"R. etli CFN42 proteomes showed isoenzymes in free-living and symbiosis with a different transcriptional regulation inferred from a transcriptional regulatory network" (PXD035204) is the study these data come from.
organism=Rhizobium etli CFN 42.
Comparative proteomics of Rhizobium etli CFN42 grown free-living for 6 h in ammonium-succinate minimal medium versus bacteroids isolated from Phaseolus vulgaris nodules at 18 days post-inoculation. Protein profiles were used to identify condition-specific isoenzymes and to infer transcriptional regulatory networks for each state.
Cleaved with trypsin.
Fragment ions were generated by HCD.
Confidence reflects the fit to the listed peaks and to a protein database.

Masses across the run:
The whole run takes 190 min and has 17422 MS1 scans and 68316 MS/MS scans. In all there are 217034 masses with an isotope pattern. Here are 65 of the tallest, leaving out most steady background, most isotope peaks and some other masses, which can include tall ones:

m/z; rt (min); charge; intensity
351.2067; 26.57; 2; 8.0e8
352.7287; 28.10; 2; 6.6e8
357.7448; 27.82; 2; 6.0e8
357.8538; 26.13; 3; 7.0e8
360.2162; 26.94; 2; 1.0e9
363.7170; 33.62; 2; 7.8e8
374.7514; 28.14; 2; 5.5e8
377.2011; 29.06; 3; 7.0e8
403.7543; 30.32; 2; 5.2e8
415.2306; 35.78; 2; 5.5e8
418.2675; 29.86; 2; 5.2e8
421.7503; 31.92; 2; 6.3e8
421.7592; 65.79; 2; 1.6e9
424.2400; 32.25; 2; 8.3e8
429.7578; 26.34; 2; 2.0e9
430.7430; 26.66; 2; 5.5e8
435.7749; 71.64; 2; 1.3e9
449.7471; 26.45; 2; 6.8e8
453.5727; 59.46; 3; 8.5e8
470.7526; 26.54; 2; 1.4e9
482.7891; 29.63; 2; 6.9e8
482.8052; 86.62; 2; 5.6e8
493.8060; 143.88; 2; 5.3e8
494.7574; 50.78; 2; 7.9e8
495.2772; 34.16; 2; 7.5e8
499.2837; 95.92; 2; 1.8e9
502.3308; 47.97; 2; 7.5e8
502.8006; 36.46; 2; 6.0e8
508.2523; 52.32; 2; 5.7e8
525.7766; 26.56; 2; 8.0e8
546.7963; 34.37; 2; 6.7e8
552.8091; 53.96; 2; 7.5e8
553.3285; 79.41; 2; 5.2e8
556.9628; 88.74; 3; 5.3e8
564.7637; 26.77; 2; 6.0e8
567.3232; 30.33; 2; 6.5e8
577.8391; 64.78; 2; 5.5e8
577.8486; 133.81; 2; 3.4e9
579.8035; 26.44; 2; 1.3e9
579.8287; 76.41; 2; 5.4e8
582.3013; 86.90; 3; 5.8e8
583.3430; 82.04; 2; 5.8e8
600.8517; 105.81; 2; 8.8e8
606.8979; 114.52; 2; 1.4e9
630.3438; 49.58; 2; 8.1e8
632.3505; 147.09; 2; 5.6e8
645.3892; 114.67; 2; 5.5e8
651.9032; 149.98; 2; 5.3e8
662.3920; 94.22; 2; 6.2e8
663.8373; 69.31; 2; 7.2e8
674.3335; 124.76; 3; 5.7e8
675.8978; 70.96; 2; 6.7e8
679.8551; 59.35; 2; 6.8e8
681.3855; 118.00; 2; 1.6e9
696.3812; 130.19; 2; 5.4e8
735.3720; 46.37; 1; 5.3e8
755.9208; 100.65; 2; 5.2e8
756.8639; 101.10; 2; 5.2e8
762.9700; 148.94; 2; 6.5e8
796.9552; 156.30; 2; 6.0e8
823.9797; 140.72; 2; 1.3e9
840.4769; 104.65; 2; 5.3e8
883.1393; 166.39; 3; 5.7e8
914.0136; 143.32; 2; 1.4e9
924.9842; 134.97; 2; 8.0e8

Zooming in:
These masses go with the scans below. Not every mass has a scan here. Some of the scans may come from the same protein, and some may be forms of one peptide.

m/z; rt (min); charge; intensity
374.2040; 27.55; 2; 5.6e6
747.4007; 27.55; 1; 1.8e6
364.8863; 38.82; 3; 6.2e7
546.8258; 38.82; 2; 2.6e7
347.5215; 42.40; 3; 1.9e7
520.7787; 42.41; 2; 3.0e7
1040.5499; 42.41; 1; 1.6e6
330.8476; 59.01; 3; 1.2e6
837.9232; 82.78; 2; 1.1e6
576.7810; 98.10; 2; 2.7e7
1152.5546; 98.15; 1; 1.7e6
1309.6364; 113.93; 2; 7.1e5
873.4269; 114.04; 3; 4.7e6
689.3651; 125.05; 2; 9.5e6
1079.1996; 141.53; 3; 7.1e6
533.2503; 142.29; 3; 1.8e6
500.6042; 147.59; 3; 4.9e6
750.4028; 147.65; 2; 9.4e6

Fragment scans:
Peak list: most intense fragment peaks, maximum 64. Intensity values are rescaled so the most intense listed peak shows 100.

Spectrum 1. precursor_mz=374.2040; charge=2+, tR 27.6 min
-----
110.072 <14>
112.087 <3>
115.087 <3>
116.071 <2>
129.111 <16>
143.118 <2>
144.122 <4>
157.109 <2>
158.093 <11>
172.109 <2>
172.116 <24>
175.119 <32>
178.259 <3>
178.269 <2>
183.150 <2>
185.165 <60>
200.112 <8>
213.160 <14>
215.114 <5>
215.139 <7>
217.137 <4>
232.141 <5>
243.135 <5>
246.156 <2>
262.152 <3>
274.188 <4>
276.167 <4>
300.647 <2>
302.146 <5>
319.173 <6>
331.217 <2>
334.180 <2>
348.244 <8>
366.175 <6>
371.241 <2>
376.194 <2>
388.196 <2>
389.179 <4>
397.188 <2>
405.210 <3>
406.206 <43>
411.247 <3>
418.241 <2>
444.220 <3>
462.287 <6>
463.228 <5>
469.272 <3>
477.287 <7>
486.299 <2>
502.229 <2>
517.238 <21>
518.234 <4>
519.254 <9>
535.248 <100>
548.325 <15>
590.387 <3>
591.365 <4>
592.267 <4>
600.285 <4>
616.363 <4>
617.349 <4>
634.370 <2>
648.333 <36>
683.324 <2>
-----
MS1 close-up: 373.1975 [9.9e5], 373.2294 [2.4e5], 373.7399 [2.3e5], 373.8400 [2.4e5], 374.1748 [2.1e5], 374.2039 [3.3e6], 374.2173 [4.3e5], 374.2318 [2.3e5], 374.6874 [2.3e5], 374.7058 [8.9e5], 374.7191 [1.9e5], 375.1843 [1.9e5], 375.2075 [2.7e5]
Best match: VLESSGR
Conf.: firm, 99%
Fragment matches:
112.087 immonium R-NH3
157.109 y1-H2O
158.093 y1-NH3
175.119 y1
185.165 a2
213.160 b2
215.114 y2-NH3
215.139 LE-CO internal
232.141 y2
243.135 LE internal
302.146 y3-NH3
319.173 y3
388.196 y4-H2O
389.179 y4-NH3
406.206 y4
517.238 y5-H2O
535.248 y5
648.333 y6

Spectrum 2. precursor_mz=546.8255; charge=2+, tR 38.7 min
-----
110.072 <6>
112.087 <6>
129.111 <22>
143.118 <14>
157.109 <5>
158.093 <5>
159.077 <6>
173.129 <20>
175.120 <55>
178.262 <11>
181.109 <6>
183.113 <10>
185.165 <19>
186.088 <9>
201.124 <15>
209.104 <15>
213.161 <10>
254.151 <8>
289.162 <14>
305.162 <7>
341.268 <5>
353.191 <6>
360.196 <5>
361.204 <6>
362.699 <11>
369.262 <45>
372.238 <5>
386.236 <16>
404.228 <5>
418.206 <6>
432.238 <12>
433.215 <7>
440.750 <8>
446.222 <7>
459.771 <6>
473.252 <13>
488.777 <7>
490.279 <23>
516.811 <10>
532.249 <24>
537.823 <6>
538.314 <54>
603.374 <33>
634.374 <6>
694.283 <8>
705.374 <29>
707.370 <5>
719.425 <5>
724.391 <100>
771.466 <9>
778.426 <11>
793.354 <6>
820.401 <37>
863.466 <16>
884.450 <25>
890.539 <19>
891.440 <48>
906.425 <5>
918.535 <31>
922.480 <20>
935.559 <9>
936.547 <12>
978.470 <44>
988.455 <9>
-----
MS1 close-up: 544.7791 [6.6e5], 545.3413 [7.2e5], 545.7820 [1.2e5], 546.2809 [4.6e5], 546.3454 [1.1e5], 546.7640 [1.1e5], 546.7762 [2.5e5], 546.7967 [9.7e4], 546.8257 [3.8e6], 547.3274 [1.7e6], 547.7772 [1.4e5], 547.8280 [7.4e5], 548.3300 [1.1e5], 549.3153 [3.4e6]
Best match: VIRPHPAFR
Conf.: firm, 98%
Fragment matches:
110.072 immonium H
112.087 immonium R-NH3
157.109 y1-H2O
158.093 y1-NH3
175.120 y1
185.165 a2
213.161 b2
305.162 y2-NH3
341.268 a3
362.699 y6++
369.262 b3
386.236 b7++
432.238 y7-NH3++
440.750 y7++
459.771 b8++
473.252 y4-NH3
488.777 y8-NH3++
490.279 y4
537.823 prec-H2O++
538.314 prec-NH3++
603.374 b5
707.370 y6-NH3
724.391 y6
771.466 b7
863.466 y7-NH3
890.539 a8
918.535 b8

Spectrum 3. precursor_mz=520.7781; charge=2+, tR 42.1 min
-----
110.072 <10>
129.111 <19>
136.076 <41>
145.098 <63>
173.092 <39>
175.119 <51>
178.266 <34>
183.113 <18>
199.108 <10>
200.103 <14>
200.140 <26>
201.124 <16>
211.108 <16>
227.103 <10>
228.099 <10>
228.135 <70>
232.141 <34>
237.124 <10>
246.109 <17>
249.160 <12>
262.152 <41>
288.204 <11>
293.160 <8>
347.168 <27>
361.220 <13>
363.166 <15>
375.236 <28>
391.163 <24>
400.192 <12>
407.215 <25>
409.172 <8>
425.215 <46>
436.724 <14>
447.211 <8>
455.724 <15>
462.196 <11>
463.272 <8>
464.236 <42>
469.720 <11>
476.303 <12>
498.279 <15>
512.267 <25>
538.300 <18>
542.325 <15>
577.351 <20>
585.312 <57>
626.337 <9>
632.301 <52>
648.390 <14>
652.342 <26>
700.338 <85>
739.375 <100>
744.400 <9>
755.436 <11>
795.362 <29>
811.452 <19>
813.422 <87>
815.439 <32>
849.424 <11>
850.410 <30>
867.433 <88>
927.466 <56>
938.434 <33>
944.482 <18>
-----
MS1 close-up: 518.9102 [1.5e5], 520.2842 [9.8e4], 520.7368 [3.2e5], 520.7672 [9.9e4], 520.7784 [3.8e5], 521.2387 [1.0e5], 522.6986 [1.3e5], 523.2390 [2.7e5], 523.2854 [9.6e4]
Best match: INLDSHVSR
Conf.: firm, 99%
Fragment matches:
110.072 immonium H
175.119 y1
200.140 a2
211.108 b2-NH3
228.135 b2
262.152 y2
293.160 y5++
361.220 y3
407.215 y7++
455.724 y8-NH3++
464.236 y8++
498.279 y4
512.267 prec-NH3++
585.312 y5
700.338 y6
813.422 y7
927.466 y8

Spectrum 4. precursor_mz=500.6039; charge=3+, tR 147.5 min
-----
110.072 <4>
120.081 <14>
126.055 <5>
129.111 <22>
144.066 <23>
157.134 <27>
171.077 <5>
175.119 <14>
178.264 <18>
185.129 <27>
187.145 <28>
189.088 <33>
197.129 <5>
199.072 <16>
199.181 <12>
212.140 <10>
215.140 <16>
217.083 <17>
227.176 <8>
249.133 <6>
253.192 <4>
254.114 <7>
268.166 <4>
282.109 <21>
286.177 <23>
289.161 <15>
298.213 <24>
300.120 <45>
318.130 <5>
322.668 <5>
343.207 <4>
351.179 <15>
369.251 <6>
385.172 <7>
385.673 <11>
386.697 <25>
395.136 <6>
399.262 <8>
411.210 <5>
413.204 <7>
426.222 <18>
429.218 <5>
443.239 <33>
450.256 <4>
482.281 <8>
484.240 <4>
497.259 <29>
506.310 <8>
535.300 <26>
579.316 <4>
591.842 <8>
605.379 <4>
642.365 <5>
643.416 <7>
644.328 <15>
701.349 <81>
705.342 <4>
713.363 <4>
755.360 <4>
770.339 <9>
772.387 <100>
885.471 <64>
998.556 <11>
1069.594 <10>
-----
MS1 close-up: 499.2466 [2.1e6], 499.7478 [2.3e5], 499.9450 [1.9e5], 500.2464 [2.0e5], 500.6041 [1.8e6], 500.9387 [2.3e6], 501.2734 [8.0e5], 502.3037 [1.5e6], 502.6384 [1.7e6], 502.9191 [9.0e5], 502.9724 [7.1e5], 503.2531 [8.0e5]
Best match: DTTLAILAGFAHNR
Conf.: firm, 99%
Fragment matches:
110.072 immonium H
120.081 immonium F
157.134 LA-CO internal
175.119 y1
185.129 LA internal
187.145 TL-CO internal
189.088 a2
197.129 TL-H2O internal
199.072 b2-H2O
199.181 IL-CO internal
215.140 TL internal
217.083 b2
227.176 IL internal
249.133 y4++
268.166 TLA-H2O internal
286.177 TLA internal
289.161 y2
298.213 LAI internal
300.120 b3-H2O
318.130 b3
322.668 y5++
351.179 y6++
369.251 AILA internal
386.697 y7++
399.262 TLAI internal
413.204 b4-H2O
426.222 y3
443.239 y8++
484.240 b5-H2O
497.259 y4
535.300 y10++
591.842 y11++
642.365 y12++
644.328 y5
701.349 y6
755.360 y7-NH3
772.387 y7
885.471 y8
998.556 y9
1069.594 y10

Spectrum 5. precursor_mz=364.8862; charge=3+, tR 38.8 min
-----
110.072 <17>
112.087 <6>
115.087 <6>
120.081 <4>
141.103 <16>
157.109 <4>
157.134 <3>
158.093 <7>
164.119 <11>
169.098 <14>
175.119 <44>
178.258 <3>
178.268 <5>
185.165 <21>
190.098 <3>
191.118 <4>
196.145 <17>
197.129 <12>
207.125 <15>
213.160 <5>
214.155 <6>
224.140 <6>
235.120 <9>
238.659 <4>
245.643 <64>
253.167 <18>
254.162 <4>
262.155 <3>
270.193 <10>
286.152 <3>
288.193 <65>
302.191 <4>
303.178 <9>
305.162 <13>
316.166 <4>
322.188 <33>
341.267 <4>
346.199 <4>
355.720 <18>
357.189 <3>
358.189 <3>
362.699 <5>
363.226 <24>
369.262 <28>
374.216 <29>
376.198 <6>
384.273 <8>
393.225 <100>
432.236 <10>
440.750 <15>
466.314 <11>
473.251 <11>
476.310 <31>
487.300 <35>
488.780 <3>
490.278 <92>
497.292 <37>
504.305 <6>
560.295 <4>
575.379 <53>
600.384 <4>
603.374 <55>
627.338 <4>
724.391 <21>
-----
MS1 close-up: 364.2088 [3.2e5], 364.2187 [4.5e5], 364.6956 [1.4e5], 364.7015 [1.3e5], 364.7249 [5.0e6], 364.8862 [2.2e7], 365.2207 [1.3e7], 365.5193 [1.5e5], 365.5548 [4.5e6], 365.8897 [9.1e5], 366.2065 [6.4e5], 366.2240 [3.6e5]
Same neutral mass as scan 2, in a different charge state and at about the same time. The peaks in common include scan 2's b2, b3, b5, y1, y4, y6, y6++ and y7++.
Best match: VIRPHPAFR
Conf.: firm, 99%
Fragment matches:
110.072 immonium H
112.087 immonium R-NH3
120.081 immonium F
141.103 PA-CO internal
157.109 y1-H2O
158.093 y1-NH3
169.098 PA internal
175.119 y1
185.165 a2
207.125 PH-CO internal
213.160 b2
235.120 PH internal
245.643 y4++
254.162 RP internal
270.193 IR internal
302.191 b5++
305.162 y2-NH3
316.166 PAF internal
322.188 y2
341.267 a3
362.699 y6++
369.262 b3
376.198 y3-NH3
393.225 y3
432.236 y7-NH3++
440.750 y7++
466.314 b4
473.251 y4-NH3
488.780 y8-NH3++
490.278 y4
497.292 y8++
504.305 IRPH internal
575.379 a5
603.374 b5
627.338 y5
724.391 y6

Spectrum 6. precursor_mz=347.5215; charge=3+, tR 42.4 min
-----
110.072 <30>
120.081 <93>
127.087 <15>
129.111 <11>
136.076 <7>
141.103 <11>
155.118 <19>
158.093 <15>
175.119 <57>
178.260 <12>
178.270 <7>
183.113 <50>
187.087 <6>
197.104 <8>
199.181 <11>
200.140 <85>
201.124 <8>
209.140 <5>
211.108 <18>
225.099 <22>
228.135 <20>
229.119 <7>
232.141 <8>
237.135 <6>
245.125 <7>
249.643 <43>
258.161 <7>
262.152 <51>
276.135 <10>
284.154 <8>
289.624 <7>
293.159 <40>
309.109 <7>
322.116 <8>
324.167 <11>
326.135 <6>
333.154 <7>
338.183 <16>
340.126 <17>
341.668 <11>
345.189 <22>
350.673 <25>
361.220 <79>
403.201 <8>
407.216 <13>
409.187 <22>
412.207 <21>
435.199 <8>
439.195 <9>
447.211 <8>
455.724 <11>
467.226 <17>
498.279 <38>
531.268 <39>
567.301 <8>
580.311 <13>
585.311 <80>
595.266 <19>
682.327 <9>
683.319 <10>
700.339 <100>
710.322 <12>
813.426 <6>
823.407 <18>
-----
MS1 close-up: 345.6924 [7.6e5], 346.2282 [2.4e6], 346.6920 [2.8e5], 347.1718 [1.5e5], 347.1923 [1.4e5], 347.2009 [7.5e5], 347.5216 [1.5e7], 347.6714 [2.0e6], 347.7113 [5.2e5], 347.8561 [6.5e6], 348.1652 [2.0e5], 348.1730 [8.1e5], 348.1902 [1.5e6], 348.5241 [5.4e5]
The same neutral mass as scan 3, in a different charge state and at about the same time. Recurring here: scan 3's y2, y3, y4, y5, y5++, y6, y7 and y7++.
Best match: INLDSHVSR
Conf.: firm, 99%
Fragment matches:
110.072 immonium H
158.093 y1-NH3
175.119 y1
197.104 SH-CO internal
200.140 a2
201.124 LD-CO internal
209.140 HV-CO internal
211.108 b2-NH3
225.099 SH internal
228.135 b2
229.119 LD internal
237.135 HV internal
245.125 y2-NH3
249.643 y4++
262.152 y2
284.154 y5-H2O++
293.159 y5++
322.116 DSH-H2O internal
324.167 SHV internal
340.126 DSH internal
341.668 y6-H2O++
350.673 y6++
361.220 y3
407.216 y7++
439.195 DSHV internal
455.724 y8-NH3++
498.279 y4
567.301 y5-H2O
585.311 y5
682.327 y6-H2O
683.319 y6-NH3
700.339 y6
813.426 y7

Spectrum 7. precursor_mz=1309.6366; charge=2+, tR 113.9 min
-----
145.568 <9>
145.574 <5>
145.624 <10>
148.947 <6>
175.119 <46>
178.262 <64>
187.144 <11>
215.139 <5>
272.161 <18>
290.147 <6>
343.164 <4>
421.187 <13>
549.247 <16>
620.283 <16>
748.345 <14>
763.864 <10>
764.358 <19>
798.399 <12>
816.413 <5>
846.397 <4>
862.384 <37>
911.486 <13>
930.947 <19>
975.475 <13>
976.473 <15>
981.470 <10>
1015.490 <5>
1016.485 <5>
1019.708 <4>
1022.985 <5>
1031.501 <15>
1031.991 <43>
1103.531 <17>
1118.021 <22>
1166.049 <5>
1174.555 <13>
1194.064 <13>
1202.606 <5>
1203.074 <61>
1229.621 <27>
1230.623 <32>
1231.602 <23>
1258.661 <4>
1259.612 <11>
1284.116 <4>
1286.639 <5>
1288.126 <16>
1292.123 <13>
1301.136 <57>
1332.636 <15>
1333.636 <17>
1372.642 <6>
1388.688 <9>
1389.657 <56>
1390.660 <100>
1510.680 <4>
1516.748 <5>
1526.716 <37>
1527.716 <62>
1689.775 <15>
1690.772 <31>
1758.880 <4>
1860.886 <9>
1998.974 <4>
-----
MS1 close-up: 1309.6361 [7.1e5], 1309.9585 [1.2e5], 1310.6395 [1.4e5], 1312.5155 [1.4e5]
Best match: TIGLGDTTGLYHGTQQINQAQMDR
Conf.: firm, 99%
Fragment matches:
175.119 y1
187.144 a2
215.139 b2
272.161 b3
290.147 y2
343.164 GLGD internal
421.187 y3
549.247 y4
620.283 y5
748.345 y6
763.864 y13++
798.399 b9-H2O
816.413 b9
862.384 y7
911.486 b10-H2O
975.475 y8
976.473 y8 isotope
1022.985 y18-NH3++
1031.501 y18++
1103.531 y9
1194.064 y22-NH3++
1229.621 b12
1230.623 b12 isotope
1286.639 b13
1301.136 prec-NH3++
1332.636 y11
1333.636 y11 isotope
1372.642 y12-NH3
1389.657 y12
1526.716 y13
1527.716 y13 isotope
1689.775 y14
1690.772 y14 isotope
1998.974 b19

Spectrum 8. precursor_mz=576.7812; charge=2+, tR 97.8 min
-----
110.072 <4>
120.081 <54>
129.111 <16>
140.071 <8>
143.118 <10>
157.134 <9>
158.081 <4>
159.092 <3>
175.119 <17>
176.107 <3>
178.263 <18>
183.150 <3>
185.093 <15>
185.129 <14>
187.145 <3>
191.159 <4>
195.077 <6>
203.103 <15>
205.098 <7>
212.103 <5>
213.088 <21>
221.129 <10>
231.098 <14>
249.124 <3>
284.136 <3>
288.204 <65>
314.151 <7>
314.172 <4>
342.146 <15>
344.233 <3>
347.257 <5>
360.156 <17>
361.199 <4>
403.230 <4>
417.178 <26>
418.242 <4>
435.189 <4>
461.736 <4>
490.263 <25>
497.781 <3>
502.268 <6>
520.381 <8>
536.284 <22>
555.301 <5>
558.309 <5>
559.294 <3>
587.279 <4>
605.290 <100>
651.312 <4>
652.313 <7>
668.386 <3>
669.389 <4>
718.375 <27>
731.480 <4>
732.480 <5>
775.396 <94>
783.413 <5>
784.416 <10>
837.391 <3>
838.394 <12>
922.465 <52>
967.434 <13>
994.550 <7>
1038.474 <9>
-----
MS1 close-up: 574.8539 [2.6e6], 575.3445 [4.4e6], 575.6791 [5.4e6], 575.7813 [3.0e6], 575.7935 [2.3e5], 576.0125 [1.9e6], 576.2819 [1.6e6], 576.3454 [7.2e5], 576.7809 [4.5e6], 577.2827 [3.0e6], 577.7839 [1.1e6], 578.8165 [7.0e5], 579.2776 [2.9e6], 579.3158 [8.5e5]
Best match: ETFGIDSDIR
Conf.: firm, 99%
Fragment matches:
120.081 immonium F
175.119 y1
203.103 a2
205.098 FG internal
213.088 b2-H2O
221.129 TF-CO internal
231.098 b2
249.124 TF internal
288.204 y2
360.156 b3-H2O
403.230 y3
417.178 b4-H2O
435.189 b4
461.736 y8++
490.263 y4
587.279 y5-H2O
605.290 y5
718.375 y6
775.396 y7
922.465 y8

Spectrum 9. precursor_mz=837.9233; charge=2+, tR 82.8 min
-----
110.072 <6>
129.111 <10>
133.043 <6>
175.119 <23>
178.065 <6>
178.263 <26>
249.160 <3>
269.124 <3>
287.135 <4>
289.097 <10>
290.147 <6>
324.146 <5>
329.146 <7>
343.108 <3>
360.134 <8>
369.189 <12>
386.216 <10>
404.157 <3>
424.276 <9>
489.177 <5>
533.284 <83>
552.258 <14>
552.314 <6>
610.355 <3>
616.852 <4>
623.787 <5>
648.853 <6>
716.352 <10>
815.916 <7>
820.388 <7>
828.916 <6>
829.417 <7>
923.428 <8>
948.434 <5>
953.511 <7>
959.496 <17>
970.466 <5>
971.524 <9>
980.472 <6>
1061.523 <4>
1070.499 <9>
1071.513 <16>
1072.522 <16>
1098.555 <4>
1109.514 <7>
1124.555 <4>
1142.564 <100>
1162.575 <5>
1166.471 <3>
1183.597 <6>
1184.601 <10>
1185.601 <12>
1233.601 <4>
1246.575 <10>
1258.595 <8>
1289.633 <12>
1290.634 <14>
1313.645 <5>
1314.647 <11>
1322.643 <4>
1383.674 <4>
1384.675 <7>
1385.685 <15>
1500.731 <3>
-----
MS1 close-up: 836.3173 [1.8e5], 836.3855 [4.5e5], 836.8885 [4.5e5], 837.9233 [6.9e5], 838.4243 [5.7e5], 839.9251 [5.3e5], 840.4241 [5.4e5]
Best match: AGGTIC[Carbamidomethyl]RPITDFPGGR
Conf.: good, 90%
Fragment matches:
133.043 immonium C(cam)
175.119 y1
269.124 b4-H2O
287.135 b4
369.189 y4-NH3
386.216 y4
533.284 y5
716.352 b7
828.916 prec-H2O++
829.417 prec-NH3++
959.496 y9
1124.555 b11-H2O
1142.564 b11
1258.595 y11-NH3
1289.633 b12
1290.634 b12 isotope
1500.731 b15
Likely co-fragmented peptide: C[Carbamidomethyl]QAEITTNSDYTIR, charge 2, m/z 836.39; its peaks: b2 289.097, b3 360.134, b4 489.177, y4 552.314, y10 1183.597, y12 1383.674

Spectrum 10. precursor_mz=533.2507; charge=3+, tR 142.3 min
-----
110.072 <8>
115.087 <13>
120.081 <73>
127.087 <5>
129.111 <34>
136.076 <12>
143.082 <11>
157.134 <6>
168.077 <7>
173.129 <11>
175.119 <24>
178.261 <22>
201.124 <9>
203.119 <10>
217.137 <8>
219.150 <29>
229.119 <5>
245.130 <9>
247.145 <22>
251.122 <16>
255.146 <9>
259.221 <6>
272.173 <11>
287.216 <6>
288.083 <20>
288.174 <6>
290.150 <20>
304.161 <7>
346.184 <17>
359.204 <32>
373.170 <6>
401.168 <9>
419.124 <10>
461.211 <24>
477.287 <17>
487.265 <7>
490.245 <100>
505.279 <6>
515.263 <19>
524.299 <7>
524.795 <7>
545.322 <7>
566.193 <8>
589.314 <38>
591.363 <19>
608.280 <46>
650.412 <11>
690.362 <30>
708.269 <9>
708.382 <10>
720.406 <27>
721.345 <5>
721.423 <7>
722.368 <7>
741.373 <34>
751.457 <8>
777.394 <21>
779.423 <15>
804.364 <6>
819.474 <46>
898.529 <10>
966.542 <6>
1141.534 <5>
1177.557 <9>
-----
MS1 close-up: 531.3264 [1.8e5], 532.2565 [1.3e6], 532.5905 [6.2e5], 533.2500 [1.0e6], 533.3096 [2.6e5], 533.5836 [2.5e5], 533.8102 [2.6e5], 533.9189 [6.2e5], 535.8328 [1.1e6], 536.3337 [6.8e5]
Best match: AAFMN[Deamidated]GDLSTVMSPR
Conf.: good, 95%
Fragment matches:
115.087 a2
120.081 immonium F
143.082 b2
175.119 y1
255.146 y2-NH3
272.173 y2
288.083 N[Deamidated]GD internal
290.150 b3
359.204 y3
373.170 GDLS internal
401.168 N[Deamidated]GDL internal
419.124 MN[Deamidated]GD internal
490.245 y4
589.314 y5
690.362 y6
708.269 b7
777.394 y7
1177.557 y11

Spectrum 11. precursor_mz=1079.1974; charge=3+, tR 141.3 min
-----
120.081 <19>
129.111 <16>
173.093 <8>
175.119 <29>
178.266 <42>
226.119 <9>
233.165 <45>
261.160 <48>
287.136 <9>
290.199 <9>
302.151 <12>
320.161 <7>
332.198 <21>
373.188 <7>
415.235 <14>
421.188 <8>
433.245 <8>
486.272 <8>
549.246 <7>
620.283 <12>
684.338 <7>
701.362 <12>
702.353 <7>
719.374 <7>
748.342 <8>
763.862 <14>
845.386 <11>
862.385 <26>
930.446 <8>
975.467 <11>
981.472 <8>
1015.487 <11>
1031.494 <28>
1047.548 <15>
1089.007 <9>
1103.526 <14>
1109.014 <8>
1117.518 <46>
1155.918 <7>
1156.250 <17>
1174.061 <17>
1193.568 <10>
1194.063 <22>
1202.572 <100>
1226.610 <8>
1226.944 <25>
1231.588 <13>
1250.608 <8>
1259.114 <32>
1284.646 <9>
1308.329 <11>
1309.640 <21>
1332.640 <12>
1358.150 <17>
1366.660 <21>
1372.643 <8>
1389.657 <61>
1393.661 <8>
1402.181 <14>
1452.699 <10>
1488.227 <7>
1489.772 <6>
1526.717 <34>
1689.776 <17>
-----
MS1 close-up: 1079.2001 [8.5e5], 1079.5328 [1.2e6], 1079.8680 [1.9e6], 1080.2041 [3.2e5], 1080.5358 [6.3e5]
Compared with scan 7, this peptide measures about 617.31 Da heavier. The peaks in common include scan 7's y8, y9, y11, y12, y13, y13++, y14 and y18++.
Best match: LFATANTIGLGDTTGLYHGTQQINQAQMDR
Conf.: firm, 99%
Fragment matches:
120.081 immonium F
173.093 AT internal
175.119 y1
233.165 a2
261.160 b2
287.136 TAN internal
302.151 FAT-H2O internal
320.161 FAT internal
332.198 b3
415.235 b4-H2O
421.188 y3
433.245 b4
486.272 b5-H2O
549.246 y4
620.283 y5
701.362 b7-H2O
702.353 b7-NH3
719.374 b7
748.342 y6
763.862 y13++
845.386 y14++
862.385 y7
930.446 y16++
975.467 y8
1031.494 y18++
1089.007 y19++
1103.526 y9
1109.014 y20-NH3++
1117.518 y20++
1174.061 y21++
1193.568 y22-H2O++
1194.063 y22-NH3++
1202.572 y22++
1231.588 y10
1250.608 y23-NH3++
1259.114 y23++
1309.640 y24++
1332.640 y11
1358.150 y25-NH3++
1366.660 y25++
1372.643 y12-NH3
1389.657 y12
1393.661 y26-NH3++
1402.181 y26++
1452.699 y27++
1488.227 y28++
1526.717 y13
1689.776 y14

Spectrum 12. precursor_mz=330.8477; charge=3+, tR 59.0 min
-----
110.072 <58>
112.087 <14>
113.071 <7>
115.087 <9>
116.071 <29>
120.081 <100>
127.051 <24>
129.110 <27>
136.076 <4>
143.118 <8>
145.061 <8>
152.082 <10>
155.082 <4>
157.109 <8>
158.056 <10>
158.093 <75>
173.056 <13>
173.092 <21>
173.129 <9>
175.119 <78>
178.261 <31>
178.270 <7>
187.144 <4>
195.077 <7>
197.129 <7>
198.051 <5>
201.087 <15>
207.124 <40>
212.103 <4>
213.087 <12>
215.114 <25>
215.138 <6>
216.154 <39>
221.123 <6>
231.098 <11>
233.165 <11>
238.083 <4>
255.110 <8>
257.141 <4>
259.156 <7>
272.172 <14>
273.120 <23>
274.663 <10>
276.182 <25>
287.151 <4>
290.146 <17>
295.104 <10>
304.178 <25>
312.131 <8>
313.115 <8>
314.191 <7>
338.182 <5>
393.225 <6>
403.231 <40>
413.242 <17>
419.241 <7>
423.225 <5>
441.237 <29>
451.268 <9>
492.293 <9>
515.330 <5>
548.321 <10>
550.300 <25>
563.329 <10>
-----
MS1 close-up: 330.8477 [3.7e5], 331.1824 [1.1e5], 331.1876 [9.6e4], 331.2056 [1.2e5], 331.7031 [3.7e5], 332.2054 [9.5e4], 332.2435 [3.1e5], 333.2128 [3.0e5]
Best match: RFHFLDR
Conf.: firm, 98%
Fragment matches:
110.072 immonium H
112.087 immonium R-NH3
120.081 immonium F
157.109 y1-H2O
158.093 y1-NH3
175.119 y1
221.123 b3++
273.120 y2-NH3
276.182 a2
287.151 b2-NH3
290.146 y2
304.178 b2
403.231 y3
413.242 a3
423.225 b3-H2O
441.237 b3
550.300 y4

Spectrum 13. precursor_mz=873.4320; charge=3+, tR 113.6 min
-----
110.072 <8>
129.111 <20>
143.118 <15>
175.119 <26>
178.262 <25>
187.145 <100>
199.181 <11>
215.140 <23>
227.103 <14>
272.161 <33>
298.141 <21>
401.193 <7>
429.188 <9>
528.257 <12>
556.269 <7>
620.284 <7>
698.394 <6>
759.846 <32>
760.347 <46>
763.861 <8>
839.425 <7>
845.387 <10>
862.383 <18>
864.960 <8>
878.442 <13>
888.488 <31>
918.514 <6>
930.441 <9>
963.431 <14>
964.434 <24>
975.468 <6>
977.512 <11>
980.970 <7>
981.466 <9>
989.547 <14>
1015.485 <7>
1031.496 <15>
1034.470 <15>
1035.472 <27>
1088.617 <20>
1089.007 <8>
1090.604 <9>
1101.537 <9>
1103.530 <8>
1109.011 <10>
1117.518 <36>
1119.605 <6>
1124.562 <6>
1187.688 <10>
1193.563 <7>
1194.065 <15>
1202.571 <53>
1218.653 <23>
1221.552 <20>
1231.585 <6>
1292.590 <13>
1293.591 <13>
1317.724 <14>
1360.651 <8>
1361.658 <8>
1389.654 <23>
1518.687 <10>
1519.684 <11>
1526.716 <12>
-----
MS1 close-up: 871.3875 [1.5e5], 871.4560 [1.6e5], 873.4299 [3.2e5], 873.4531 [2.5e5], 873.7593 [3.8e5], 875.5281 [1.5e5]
Same neutral mass as scan 7, at another charge and at about the same time. The peaks in common include that scan's y5, y7, y8, y9, y12, y13, y13++ and y18++.
Best match: TIGLGDTTGLYHGTQQINQAQMDR
Conf.: good, 90%
Fragment matches:
110.072 immonium H
175.119 y1
187.145 a2
215.140 b2
272.161 b3
620.284 y5
763.861 y13++
845.387 y14++
862.383 y7
930.441 y16++
975.468 y8
980.970 y17++
981.466 y17++ isotope
1031.496 y18++
1089.007 y19++
1103.530 y9
1109.011 y20-NH3++
1117.518 y20++
1193.563 y22-H2O++
1194.065 y22-NH3++
1202.571 y22++
1231.585 y10
1389.654 y12
1526.716 y13

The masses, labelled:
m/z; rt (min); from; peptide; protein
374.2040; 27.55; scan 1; VLESSGR; cobS-1
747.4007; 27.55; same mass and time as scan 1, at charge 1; VLESSGR; cobS-1
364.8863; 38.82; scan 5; VIRPHPAFR; cobS-1
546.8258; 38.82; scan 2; VIRPHPAFR; cobS-1
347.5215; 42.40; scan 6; INLDSHVSR; cobS-1
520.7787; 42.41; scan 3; INLDSHVSR; cobS-1
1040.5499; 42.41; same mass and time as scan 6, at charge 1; INLDSHVSR; cobS-1
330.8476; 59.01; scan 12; RFHFLDR; Glyoxalase protein (Q2K7D8)
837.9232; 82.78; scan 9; AGGTIC[Carbamidomethyl]RPITDFPGGR; Glyoxalase protein (Q2K7D8)
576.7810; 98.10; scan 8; ETFGIDSDIR; cobS-1
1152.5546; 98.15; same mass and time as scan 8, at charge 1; ETFGIDSDIR; cobS-1
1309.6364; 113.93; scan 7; TIGLGDTTGLYHGTQQINQAQMDR; cobS-1
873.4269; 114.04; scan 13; TIGLGDTTGLYHGTQQINQAQMDR; cobS-1
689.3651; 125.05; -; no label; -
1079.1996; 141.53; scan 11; LFATANTIGLGDTTGLYHGTQQINQAQMDR; cobS-1
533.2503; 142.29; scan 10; AAFMN[Deamidated]GDLSTVMSPR; cobS-1
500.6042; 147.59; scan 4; DTTLAILAGFAHNR; cobS-1
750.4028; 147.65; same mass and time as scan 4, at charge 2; DTTLAILAGFAHNR; cobS-1

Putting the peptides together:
- Scans 1, 2, 3, 4, 5, 6, 7, 8, 10, 11 and 13: 8 peptides of Cobaltochelatase subunit CobS (cobS-1, A0A7W6ZGC7). These scans cover residues 20-29, 52-65, 95-103, 157-163, 172-210 and 258-272 of its 330 residues.
- Scans 9 and 12: 2 peptides of Glyoxalase protein (RHE_CH02471, Q2K7D8). These scans cover residues 86-108 of its 119 residues.